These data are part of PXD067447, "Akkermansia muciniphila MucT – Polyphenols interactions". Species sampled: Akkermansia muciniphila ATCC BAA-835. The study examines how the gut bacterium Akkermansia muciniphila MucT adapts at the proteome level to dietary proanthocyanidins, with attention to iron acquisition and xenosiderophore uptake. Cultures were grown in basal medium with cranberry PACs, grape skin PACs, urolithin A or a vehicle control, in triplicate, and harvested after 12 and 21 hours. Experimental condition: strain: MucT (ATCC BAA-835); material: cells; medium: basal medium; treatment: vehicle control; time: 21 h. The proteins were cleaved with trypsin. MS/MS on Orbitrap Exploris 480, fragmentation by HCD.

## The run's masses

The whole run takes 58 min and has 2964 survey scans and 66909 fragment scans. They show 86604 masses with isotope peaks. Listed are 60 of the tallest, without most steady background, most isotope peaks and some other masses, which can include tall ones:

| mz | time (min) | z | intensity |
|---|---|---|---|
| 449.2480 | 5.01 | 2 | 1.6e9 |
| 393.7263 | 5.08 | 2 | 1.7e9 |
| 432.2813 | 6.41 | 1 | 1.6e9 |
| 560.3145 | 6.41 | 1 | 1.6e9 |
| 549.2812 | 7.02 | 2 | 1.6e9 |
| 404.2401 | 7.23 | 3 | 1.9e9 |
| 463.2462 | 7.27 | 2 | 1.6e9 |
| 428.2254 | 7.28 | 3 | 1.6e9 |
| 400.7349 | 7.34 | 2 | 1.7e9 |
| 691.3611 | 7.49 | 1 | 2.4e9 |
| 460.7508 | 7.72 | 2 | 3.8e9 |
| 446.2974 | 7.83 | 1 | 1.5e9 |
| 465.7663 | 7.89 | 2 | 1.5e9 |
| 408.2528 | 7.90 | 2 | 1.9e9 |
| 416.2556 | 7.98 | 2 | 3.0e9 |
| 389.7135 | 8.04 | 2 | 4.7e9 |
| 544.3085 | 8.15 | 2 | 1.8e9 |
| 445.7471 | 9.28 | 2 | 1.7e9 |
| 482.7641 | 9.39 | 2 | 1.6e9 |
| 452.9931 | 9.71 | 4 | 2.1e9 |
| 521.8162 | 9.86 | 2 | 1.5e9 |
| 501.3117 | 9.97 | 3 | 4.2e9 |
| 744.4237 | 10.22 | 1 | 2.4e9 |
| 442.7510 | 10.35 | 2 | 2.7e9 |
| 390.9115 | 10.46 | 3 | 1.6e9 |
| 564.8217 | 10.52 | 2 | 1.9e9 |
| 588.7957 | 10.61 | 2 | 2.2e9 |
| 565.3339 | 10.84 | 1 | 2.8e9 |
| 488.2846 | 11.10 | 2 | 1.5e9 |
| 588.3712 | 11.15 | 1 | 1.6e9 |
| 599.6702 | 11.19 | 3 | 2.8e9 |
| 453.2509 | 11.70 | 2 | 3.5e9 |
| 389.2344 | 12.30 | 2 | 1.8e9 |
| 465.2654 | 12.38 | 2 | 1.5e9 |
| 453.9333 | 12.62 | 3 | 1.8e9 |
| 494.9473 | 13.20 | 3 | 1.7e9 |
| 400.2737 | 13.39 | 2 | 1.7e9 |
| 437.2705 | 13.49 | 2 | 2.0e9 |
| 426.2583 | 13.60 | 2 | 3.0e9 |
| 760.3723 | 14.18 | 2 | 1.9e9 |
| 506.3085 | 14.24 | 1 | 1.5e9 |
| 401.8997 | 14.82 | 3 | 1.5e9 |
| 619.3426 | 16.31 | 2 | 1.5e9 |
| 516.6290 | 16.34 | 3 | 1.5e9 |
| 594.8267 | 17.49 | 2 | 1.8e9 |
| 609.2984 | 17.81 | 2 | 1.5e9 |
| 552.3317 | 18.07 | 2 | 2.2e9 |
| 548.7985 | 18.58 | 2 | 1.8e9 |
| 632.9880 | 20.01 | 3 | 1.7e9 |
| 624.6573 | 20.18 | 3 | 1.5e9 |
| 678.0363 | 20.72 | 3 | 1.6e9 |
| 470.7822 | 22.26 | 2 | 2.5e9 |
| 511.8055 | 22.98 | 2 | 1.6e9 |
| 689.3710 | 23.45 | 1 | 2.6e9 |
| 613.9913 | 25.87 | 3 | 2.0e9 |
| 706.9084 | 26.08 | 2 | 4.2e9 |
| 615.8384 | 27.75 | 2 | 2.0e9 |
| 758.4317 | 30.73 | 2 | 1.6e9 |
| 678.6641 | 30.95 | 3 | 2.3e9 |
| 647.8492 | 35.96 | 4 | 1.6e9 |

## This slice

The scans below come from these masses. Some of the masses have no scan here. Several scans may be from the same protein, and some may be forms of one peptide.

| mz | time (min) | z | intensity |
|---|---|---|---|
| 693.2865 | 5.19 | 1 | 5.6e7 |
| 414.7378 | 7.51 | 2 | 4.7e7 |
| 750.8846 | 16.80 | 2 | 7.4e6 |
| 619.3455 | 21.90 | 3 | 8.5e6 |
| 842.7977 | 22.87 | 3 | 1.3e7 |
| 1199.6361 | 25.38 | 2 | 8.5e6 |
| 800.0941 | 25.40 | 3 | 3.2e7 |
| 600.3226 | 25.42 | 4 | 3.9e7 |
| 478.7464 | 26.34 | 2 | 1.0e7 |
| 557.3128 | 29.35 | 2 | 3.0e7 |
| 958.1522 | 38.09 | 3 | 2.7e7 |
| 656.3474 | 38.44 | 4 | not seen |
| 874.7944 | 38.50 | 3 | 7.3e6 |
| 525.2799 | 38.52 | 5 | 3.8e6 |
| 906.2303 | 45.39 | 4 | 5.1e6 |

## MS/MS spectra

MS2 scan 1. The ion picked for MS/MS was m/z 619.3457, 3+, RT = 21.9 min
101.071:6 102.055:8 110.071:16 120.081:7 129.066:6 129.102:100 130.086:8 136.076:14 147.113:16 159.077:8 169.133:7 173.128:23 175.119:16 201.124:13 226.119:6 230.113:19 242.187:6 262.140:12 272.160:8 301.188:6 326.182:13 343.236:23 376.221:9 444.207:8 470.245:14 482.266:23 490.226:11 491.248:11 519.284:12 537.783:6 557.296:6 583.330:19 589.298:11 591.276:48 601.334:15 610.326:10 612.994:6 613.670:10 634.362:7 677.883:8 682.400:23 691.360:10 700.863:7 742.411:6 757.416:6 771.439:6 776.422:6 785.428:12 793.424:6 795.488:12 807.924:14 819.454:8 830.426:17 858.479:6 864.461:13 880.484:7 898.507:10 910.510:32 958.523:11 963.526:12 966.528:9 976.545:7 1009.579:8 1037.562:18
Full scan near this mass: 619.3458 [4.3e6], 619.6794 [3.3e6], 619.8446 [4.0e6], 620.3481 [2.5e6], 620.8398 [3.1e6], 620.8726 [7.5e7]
Putative peptide: KLMESPVLKDGDSIPVK (0.99)
From: Glycosyl hydrolase family 98 putative carbohydrate binding module (Amuc_1438, B2UKY7)
Fragment matches: 102.055 (imm E), 129.102 (y1-H2O), 130.086 (y1-NH3), 147.113 (y1), 242.187 (b2), 343.236 (y3), 589.298 (b5), 613.670 (precursor-NH3+++), 634.362 (y12++), 677.883 (y13++), 700.863 (b13++), 742.411 (y14++), 785.428 (b7), 807.924 (y15++), 830.426 (y8), 864.461 (y16++), 880.484 (b8-H2O), 898.507 (b8), 958.523 (y9), 1009.579 (b9-NH3)

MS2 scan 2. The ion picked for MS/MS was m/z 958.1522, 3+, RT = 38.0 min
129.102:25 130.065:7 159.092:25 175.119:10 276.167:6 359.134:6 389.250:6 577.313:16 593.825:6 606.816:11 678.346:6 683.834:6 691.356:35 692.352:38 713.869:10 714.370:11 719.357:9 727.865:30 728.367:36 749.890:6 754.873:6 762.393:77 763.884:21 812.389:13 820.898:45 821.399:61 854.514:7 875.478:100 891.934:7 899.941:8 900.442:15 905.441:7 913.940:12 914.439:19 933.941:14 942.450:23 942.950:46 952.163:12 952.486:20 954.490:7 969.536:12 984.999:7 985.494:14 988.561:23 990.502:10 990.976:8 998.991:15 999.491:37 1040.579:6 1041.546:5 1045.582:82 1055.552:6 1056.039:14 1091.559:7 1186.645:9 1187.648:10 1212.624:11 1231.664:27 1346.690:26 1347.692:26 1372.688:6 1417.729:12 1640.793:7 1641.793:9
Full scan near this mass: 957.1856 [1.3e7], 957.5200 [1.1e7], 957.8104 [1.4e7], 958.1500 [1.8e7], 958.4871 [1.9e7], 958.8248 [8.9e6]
Putative peptide: KLEIRVDDAGDGNAADWGIIANGMLTR as its M+1 isotope (0.90)
From: Glycosyl hydrolase family 98 putative carbohydrate binding module (Amuc_1438, B2UKY7)
Fragment matches: 159.092 (imm W), 175.119 (y1), 276.167 (y2), 359.134 (internal-DWG), 389.250 (y3), 577.313 (y5), 606.816 (b11++), 683.834 (b13-NH3++), 691.356 (y6), 692.352 (b13++), 719.357 (b14-NH3++), 727.865 (b14++), 728.367 (b14++ isotope), 754.873 (b15-NH3++), 762.393 (y7), 812.389 (b16-NH3++), 820.898 (b16++), 821.399 (b16++ isotope), 854.514 (b7), 875.478 (y8), 913.940 (b17++), 914.439 (b17++ isotope), 933.941 (b18-NH3++), 942.450 (b18++), 942.950 (y19-H2O++), 969.536 (b8), 988.561 (y9), 998.991 (b19++), 999.491 (b19++ isotope), 1040.579 (b9), 1045.582 (y10), 1212.624 (b11), 1231.664 (y11), 1346.690 (y12), 1347.692 (y12 isotope), 1417.729 (y13), 1640.793 (b16), 1641.793 (b16 isotope)

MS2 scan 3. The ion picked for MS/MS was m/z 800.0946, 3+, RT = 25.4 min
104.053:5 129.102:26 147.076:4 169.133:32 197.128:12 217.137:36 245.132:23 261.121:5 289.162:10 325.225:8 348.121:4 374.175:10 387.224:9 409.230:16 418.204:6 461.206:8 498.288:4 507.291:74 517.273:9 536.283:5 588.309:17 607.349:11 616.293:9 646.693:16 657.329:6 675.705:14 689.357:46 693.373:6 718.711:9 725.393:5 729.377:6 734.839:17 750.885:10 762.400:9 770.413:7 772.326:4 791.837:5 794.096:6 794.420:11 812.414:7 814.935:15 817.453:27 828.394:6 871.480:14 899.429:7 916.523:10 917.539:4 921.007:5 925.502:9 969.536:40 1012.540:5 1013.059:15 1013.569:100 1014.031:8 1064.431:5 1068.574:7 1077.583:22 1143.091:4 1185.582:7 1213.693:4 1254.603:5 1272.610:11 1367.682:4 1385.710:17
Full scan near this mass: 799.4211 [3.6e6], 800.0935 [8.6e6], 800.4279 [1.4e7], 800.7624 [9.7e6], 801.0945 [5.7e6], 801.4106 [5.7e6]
Putative peptide: LMESPVLKDGDSIPVKTAVEGGR (0.99)
From: Glycosyl hydrolase family 98 putative carbohydrate binding module (Amuc_1438, B2UKY7)
Fragment matches: 104.053 (imm M), 169.133 (internal-PV-CO), 197.128 (internal-PV), 217.137 (a2), 245.132 (b2), 289.162 (y3), 325.225 (internal-PVK), 348.121 (internal-MES), 374.175 (b3), 409.230 (y8++), 418.204 (y4), 461.206 (b4), 498.288 (y10-H2O++), 507.291 (y10++), 517.273 (y5), 588.309 (y6), 607.349 (y12++), 657.329 (b6), 675.705 (y20+++), 689.357 (y7), 693.373 (y14++), 750.885 (y15++), 762.400 (y22+++), 770.413 (b7), 794.096 (precursor-H2O+++), 794.420 (precursor-NH3+++), 814.935 (y16++), 817.453 (y8), 871.480 (y17++), 916.523 (y9), 921.007 (y18++), 969.536 (y19++), 1013.059 (y20++), 1013.569 (y10), 1068.574 (y21-H2O++), 1077.583 (y21++), 1143.091 (y22++), 1185.582 (b11), 1213.693 (y12), 1254.603 (b12-H2O), 1272.610 (b12), 1367.682 (b13-H2O), 1385.710 (b13)

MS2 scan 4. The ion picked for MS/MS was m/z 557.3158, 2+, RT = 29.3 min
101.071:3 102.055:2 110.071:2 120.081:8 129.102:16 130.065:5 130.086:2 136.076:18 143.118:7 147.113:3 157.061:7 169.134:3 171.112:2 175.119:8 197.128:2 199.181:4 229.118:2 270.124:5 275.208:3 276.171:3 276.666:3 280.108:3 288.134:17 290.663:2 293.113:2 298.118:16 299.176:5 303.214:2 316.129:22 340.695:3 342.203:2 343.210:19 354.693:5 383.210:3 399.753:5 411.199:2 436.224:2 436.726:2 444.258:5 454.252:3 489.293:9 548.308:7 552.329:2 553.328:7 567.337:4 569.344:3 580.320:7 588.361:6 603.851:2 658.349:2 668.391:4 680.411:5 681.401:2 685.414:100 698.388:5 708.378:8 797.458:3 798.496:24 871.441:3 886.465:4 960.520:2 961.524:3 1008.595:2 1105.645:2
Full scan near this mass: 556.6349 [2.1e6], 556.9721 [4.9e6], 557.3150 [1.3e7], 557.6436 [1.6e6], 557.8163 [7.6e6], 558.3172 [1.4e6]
Putative peptide: EWLPVWKR (0.99)
From: Glycosyl hydrolase family 98 putative carbohydrate binding module (Amuc_1438, B2UKY7)
Fragment matches: 102.055 (a1), 169.134 (internal-PV-CO), 175.119 (y1), 197.128 (internal-PV), 288.134 (a2), 298.118 (b2-H2O), 303.214 (y2), 316.129 (b2), 343.210 (y5++), 383.210 (internal-PVW), 399.753 (y6++), 411.199 (b3-H2O), 489.293 (y3), 548.308 (precursor-H2O++), 588.361 (y4), 668.391 (y5-NH3), 685.414 (y5), 798.496 (y6)
Looks chimeric with: GIYETPGGTILLAAHR/3 at m/z 556.98, with 171.112 (b2), 454.252 (y4), 567.337 (y5), 1008.595 (y10), 1105.645 (y11)

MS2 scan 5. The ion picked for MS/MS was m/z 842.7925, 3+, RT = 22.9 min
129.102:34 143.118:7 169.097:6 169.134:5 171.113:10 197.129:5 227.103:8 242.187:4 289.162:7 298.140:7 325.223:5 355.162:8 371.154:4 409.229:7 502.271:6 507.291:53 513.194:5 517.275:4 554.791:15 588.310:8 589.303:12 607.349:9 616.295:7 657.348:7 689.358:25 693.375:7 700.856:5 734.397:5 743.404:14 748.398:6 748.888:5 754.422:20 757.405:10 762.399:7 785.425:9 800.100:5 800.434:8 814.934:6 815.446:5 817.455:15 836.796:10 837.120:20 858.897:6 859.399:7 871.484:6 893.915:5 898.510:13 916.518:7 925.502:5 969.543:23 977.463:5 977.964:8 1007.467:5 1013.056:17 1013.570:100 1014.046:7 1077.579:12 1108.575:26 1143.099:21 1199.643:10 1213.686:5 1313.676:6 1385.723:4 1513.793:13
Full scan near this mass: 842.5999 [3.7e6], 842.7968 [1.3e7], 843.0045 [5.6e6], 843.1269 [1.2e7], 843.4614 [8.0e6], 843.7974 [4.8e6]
Compared with scan 3, this peptide measures about 128.09 Da heavier. Recurring here: that scan's y14++, y16++, y17++, y19++, y20++, y21++, y22++ and y22+++. Shifted by that mass: that scan's b3 to 502.271 (b4 here), b4 to 589.303 (b5 here), b6 to 785.425 (b7 here), b7 to 898.510 (b8 here), b11 to 1313.676 (b12 here).
Putative peptide: KLMESPVLKDGDSIPVKTAVEGGR (0.99)
From: Glycosyl hydrolase family 98 putative carbohydrate binding module (Amuc_1438, B2UKY7)
Fragment matches: 143.118 (internal-AV-CO), 169.134 (internal-PV-CO), 171.113 (internal-AV), 197.129 (internal-PV), 242.187 (b2), 289.162 (y3), 325.223 (internal-PVK), 409.229 (y8++), 502.271 (b4), 507.291 (y10++), 517.275 (y5), 588.310 (y6), 589.303 (b5), 607.349 (y12++), 657.348 (b12++), 689.358 (y7), 693.375 (y14++), 700.856 (b13++), 748.398 (b14-H2O++), 748.888 (b14-NH3++), 757.405 (b14++), 762.399 (y22+++), 785.425 (b7), 800.100 (y23+++), 800.434 (y8-NH3), 814.934 (y16++), 817.455 (y8), 836.796 (precursor-H2O+++), 837.120 (precursor-NH3+++), 871.484 (y17++), 898.510 (b8), 916.518 (y9), 969.543 (y19++), 1013.056 (y20++), 1013.570 (y10), 1077.579 (y21++), 1143.099 (y22++), 1199.643 (y23++), 1213.686 (y12), 1313.676 (b12), 1385.723 (y14), 1513.793 (b14)

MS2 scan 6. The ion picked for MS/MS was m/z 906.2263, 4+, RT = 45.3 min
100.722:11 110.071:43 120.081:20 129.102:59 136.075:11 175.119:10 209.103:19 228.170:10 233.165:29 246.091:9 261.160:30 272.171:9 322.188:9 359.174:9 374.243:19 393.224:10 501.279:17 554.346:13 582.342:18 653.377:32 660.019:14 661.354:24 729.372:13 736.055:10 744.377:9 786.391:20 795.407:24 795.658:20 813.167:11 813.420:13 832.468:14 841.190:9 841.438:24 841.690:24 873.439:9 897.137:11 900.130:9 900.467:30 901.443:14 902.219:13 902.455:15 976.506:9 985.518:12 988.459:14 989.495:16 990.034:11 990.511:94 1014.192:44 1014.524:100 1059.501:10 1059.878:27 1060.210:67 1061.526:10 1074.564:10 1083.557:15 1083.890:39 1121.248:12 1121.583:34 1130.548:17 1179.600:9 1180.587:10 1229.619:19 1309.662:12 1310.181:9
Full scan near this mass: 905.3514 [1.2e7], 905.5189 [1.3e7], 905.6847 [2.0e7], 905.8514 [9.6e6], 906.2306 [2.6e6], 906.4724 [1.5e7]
Putative peptide: FILAHAPAVFAYDLDGRWKEFRADVGLPFGSR (0.90)
From: Glycosyl hydrolase family 98 putative carbohydrate binding module (Amuc_1438, B2UKY7)
Fragment matches: 110.071 (imm H), 120.081 (imm F), 136.075 (imm Y), 175.119 (y1), 233.165 (a2), 261.160 (b2), 322.188 (internal-LAH), 374.243 (b3), 393.224 (internal-LAHA), 554.346 (a5), 582.342 (b5), 653.377 (b6), 660.019 (y17+++), 661.354 (y12++), 736.055 (y19+++), 832.468 (y8), 841.190 (y30++++), 841.438 (y30++++ isotope), 841.690 (y30++++ 2nd isotope), 901.443 (y23+++), 990.511 (y26+++), 1014.192 (y27+++), 1014.524 (y27+++ isotope), 1059.878 (y28+++), 1060.210 (y28+++ isotope), 1083.557 (y29+++), 1083.890 (y29+++ isotope), 1121.248 (y30+++), 1121.583 (y30+++ isotope)
Looks chimeric with: NMITGAAQMDGAILVVAASDGPMPQTR/3 at m/z 905.78, with 246.091 (b2), 359.174 (b3), 501.279 (y4), 729.372 (y6), 786.391 (y7), 988.459 (y9)

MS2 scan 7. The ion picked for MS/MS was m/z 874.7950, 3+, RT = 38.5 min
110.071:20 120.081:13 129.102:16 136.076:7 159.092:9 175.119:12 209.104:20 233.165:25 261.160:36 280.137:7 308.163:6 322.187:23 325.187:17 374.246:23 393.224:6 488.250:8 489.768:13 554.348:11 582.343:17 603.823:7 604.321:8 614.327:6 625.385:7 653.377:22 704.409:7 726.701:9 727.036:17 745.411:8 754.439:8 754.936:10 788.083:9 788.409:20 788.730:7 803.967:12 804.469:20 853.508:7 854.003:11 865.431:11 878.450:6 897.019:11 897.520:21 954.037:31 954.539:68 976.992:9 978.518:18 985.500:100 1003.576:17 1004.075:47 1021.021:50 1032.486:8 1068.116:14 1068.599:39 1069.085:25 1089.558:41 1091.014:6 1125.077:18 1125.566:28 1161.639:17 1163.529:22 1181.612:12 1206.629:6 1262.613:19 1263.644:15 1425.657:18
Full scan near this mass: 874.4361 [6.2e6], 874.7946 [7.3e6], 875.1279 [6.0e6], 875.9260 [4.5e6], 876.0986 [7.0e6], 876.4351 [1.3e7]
Relative to scan 6, this peptide measures about 999.51 Da lighter. The peaks in common include that scan's b2, b3, b5, b6 and y1.
Putative peptide: FILAHAPAVFAYDLDGRWKEFR (0.90)
From: Glycosyl hydrolase family 98 putative carbohydrate binding module (Amuc_1438, B2UKY7)
Fragment matches: 110.071 (imm H), 120.081 (imm F), 136.076 (imm Y), 159.092 (imm W), 175.119 (y1), 209.104 (internal-AH), 233.165 (a2), 261.160 (b2), 322.187 (y2), 374.246 (b3), 393.224 (internal-LAHA), 489.768 (y7++), 554.348 (a5), 582.343 (b5), 603.823 (y9++), 604.321 (y9++ isotope), 625.385 (a6), 653.377 (b6), 976.992 (y16-NH3++), 978.518 (y7), 985.500 (y16++), 1021.021 (y17++), 1089.558 (y18++), 1125.077 (y19++), 1181.612 (y20++), 1206.629 (y9)

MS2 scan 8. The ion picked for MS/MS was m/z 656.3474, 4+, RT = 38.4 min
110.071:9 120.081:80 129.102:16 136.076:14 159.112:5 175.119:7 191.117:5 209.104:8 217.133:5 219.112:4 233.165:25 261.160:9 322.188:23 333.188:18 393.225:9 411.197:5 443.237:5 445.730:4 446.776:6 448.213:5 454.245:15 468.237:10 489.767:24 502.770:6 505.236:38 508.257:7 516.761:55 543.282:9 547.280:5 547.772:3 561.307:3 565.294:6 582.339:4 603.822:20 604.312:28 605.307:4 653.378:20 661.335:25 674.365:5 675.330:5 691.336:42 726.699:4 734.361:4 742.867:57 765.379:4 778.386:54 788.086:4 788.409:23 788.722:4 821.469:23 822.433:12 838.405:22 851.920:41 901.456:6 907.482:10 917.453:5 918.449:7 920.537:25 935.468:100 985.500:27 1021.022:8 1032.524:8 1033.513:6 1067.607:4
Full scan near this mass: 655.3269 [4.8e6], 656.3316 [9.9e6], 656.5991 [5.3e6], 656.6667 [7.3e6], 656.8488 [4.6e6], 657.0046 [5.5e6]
The same neutral mass as scan 7, at another charge and at about the same time. Recurring here: that scan's b5, b6, y1, y2, y7++, y9++, y16++ and y17++.
Putative peptide: FILAHAPAVFAYDLDGRWKEFR (0.99)
From: Glycosyl hydrolase family 98 putative carbohydrate binding module (Amuc_1438, B2UKY7)
Fragment matches: 110.071 (imm H), 120.081 (imm F), 136.076 (imm Y), 175.119 (y1), 191.117 (internal-FA-CO), 209.104 (internal-AH), 219.112 (internal-FA), 233.165 (a2), 261.160 (b2), 322.188 (y2), 393.225 (internal-LAHA), 489.767 (y7++), 547.280 (y8++), 582.339 (b5), 603.822 (y9++), 653.378 (b6), 661.335 (y10++), 726.699 (y18+++), 734.361 (y11-NH3++), 742.867 (y11++), 778.386 (y12++), 821.469 (b8), 851.920 (y13++), 901.456 (y14++), 920.537 (b9), 985.500 (y16++), 1021.022 (y17++), 1067.607 (b10)
Looks chimeric with: FILHYNFPPFSVGDTGR/3 at m/z 656.33, with 333.188 (y3), 448.213 (y4), 505.236 (y5), 674.365 (b5), 691.336 (y7), 788.409 (b6), 838.405 (y8), 1032.524 (b8)

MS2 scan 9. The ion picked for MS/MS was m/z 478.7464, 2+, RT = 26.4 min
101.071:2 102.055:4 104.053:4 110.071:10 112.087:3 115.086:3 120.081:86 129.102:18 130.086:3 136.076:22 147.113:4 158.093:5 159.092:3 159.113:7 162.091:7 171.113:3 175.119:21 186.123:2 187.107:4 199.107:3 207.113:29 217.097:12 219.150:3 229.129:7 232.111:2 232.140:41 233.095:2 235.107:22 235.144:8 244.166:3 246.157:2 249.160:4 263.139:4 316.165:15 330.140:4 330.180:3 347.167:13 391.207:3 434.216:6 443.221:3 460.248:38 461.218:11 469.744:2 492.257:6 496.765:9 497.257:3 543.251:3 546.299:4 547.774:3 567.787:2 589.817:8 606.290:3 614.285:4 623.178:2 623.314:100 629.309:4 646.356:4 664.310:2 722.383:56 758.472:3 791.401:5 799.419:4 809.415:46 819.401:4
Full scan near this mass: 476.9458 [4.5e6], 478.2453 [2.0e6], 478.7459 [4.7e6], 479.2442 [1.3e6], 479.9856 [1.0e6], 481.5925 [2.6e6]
Putative peptide: FSVYLDGR (0.99)
From: Glycosyl hydrolase family 98 putative carbohydrate binding module (Amuc_1438, B2UKY7)
Fragment matches: 112.087 (imm R-NH3), 120.081 (imm F), 136.076 (imm Y), 158.093 (y1-NH3), 159.113 (internal-SV-CO), 175.119 (y1), 187.107 (internal-SV), 207.113 (a2), 217.097 (b2-H2O), 232.140 (y2), 235.107 (b2), 235.144 (internal-VY-CO), 263.139 (internal-VY), 316.165 (b3-H2O), 330.140 (y3-NH3), 347.167 (y3), 443.221 (y4-NH3), 460.248 (y4), 469.744 (precursor-H2O++), 606.290 (y5-NH3), 623.314 (y5), 722.383 (y6), 791.401 (y7-H2O), 809.415 (y7)

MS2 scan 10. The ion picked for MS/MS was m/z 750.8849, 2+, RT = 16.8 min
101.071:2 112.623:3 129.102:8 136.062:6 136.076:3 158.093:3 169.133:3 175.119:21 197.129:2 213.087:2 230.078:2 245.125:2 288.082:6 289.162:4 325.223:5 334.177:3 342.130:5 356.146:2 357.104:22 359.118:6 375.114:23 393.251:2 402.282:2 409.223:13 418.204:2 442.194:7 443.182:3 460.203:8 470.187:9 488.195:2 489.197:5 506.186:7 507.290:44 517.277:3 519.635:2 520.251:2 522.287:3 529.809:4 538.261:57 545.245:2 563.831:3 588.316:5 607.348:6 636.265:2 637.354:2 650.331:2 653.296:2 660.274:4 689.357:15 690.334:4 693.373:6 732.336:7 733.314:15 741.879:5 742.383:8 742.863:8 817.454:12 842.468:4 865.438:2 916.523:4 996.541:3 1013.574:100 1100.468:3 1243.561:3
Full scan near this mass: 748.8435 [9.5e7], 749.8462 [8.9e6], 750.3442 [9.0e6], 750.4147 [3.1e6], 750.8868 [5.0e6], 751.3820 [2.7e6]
Compared with scan 3, the neutral mass is about 897.51 Da lighter. Recurring here: that scan's y5, y7, y8, y9, y10, y10++, y12++ and y14++. Shifted by that mass: that scan's b11 to 288.082 (b3 here), b13 to 488.195 (b5 here).
Putative peptide: DGDSIPVKTAVEGGR (0.99)
From: Glycosyl hydrolase family 98 putative carbohydrate binding module (Amuc_1438, B2UKY7)
Fragment matches: 158.093 (y1-NH3), 169.133 (internal-PV-CO), 175.119 (y1), 197.129 (internal-PV), 288.082 (b3), 289.162 (y3), 325.223 (internal-PVK), 357.104 (b4-H2O), 375.114 (b4), 418.204 (y4), 460.203 (a5), 470.187 (b5-H2O), 488.195 (b5), 507.290 (y10++), 517.277 (y5), 563.831 (y11++), 607.348 (y12++), 689.357 (y7), 693.373 (y14++), 741.879 (precursor-H2O++), 742.383 (precursor-H2O++ isotope), 817.454 (y8), 916.523 (y9), 996.541 (y10-NH3), 1013.574 (y10)

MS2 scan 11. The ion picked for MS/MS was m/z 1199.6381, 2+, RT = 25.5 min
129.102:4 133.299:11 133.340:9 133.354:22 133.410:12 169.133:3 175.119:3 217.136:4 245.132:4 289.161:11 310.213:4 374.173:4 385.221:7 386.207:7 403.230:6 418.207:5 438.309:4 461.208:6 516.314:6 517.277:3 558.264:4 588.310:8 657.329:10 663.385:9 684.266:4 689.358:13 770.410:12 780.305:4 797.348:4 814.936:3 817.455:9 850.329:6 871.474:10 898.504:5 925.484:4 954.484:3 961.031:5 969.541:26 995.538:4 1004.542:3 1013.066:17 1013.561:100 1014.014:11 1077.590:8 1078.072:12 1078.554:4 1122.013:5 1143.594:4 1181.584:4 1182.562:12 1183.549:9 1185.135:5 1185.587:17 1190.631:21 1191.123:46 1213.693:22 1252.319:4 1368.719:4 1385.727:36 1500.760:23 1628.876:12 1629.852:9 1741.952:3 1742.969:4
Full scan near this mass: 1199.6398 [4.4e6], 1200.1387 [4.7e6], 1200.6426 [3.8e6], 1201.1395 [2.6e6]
Same neutral mass as scan 3, in a different charge state and at about the same time. Shared peaks include scan 3's y8, y10, y12, y16++, y17++, y19++, y20++ and y21++.
Putative peptide: LMESPVLKDGDSIPVKTAVEGGR (0.99)
From: Glycosyl hydrolase family 98 putative carbohydrate binding module (Amuc_1438, B2UKY7)
Fragment matches: 175.119 (y1), 217.136 (a2), 245.132 (b2), 289.161 (y3), 310.213 (internal-PVL), 374.173 (b3), 418.207 (y4), 438.309 (internal-PVLK), 461.208 (b4), 517.277 (y5), 558.264 (b5), 588.310 (y6), 657.329 (b6), 689.358 (y7), 770.410 (b7), 814.936 (y16++), 817.455 (y8), 871.474 (y17++), 898.504 (b8), 961.031 (y19-NH3++), 969.541 (y19++), 995.538 (b9-H2O), 1004.542 (y20-NH3++), 1013.066 (y20++), 1013.561 (y10), 1077.590 (y21++), 1185.587 (b11), 1190.631 (precursor-H2O++), 1191.123 (precursor-NH3++), 1213.693 (y12), 1368.719 (y14-NH3), 1385.727 (y14), 1500.760 (y15), 1628.876 (y16), 1741.952 (y17), 1742.969 (y17 isotope)

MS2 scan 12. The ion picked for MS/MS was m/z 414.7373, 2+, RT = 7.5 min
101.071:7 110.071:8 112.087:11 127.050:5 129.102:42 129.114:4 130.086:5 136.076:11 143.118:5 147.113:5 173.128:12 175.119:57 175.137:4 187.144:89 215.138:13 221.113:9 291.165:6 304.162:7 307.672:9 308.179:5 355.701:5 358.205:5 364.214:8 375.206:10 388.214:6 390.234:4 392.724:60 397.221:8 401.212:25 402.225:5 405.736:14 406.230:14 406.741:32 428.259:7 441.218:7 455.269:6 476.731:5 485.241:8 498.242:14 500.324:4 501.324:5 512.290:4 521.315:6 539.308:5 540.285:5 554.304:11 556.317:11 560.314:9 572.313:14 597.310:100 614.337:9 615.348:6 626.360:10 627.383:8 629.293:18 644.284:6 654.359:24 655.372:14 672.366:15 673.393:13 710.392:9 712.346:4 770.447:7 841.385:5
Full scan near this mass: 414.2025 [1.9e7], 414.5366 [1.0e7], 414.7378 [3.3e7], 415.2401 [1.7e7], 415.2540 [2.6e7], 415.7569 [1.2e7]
Putative peptide: TIGRPER (0.98)
From: Glycosyl hydrolase family 98 putative carbohydrate binding module (Amuc_1438, B2UKY7)
Fragment matches: 112.087 (imm R-NH3), 129.114 (imm R), 175.119 (y1), 187.144 (a2), 215.138 (b2), 304.162 (y2), 307.672 (y5++), 355.701 (y6-NH3++), 364.214 (y6++), 401.212 (y3), 405.736 (precursor-H2O++), 406.230 (precursor-NH3++), 428.259 (b4), 539.308 (y4-H2O), 540.285 (y4-NH3), 597.310 (y5-NH3), 614.337 (y5), 626.360 (a6), 654.359 (b6), 710.392 (y6-NH3)

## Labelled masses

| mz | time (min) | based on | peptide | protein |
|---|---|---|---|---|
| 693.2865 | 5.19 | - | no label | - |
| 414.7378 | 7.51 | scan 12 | TIGRPER | Glycosyl hydrolase family 98 putative carbohydrate binding module (B2UKY7) |
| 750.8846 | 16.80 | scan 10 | DGDSIPVKTAVEGGR | Glycosyl hydrolase family 98 putative carbohydrate binding module (B2UKY7) |
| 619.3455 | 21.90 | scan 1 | KLMESPVLKDGDSIPVK | Glycosyl hydrolase family 98 putative carbohydrate binding module (B2UKY7) |
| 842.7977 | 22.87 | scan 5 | KLMESPVLKDGDSIPVKTAVEGGR | Glycosyl hydrolase family 98 putative carbohydrate binding module (B2UKY7) |
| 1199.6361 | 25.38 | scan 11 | LMESPVLKDGDSIPVKTAVEGGR | Glycosyl hydrolase family 98 putative carbohydrate binding module (B2UKY7) |
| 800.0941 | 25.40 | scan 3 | LMESPVLKDGDSIPVKTAVEGGR | Glycosyl hydrolase family 98 putative carbohydrate binding module (B2UKY7) |
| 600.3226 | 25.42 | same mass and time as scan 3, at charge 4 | LMESPVLKDGDSIPVKTAVEGGR | Glycosyl hydrolase family 98 putative carbohydrate binding module (B2UKY7) |
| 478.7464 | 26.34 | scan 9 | FSVYLDGR | Glycosyl hydrolase family 98 putative carbohydrate binding module (B2UKY7) |
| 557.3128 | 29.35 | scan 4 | EWLPVWKR | Glycosyl hydrolase family 98 putative carbohydrate binding module (B2UKY7) |
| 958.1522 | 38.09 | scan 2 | KLEIRVDDAGDGNAADWGIIANGMLTR as its M+1 isotope | Glycosyl hydrolase family 98 putative carbohydrate binding module (B2UKY7) |
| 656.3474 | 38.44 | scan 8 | FILAHAPAVFAYDLDGRWKEFR | Glycosyl hydrolase family 98 putative carbohydrate binding module (B2UKY7) |
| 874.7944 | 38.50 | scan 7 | FILAHAPAVFAYDLDGRWKEFR | Glycosyl hydrolase family 98 putative carbohydrate binding module (B2UKY7) |
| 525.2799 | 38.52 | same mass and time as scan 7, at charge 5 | FILAHAPAVFAYDLDGRWKEFR | Glycosyl hydrolase family 98 putative carbohydrate binding module (B2UKY7) |
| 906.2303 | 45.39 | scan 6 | FILAHAPAVFAYDLDGRWKEFRADVGLPFGSR | Glycosyl hydrolase family 98 putative carbohydrate binding module (B2UKY7) |

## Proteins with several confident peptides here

- Scans 1, 2, 3, 4, 5, 6, 7, 8, 9, 10, 11 and 12: 10 peptides of Glycosyl hydrolase family 98 putative carbohydrate binding module (Amuc_1438, B2UKY7). These scans cover residues 473-480, 538-576 and 581-639 of its 639 residues.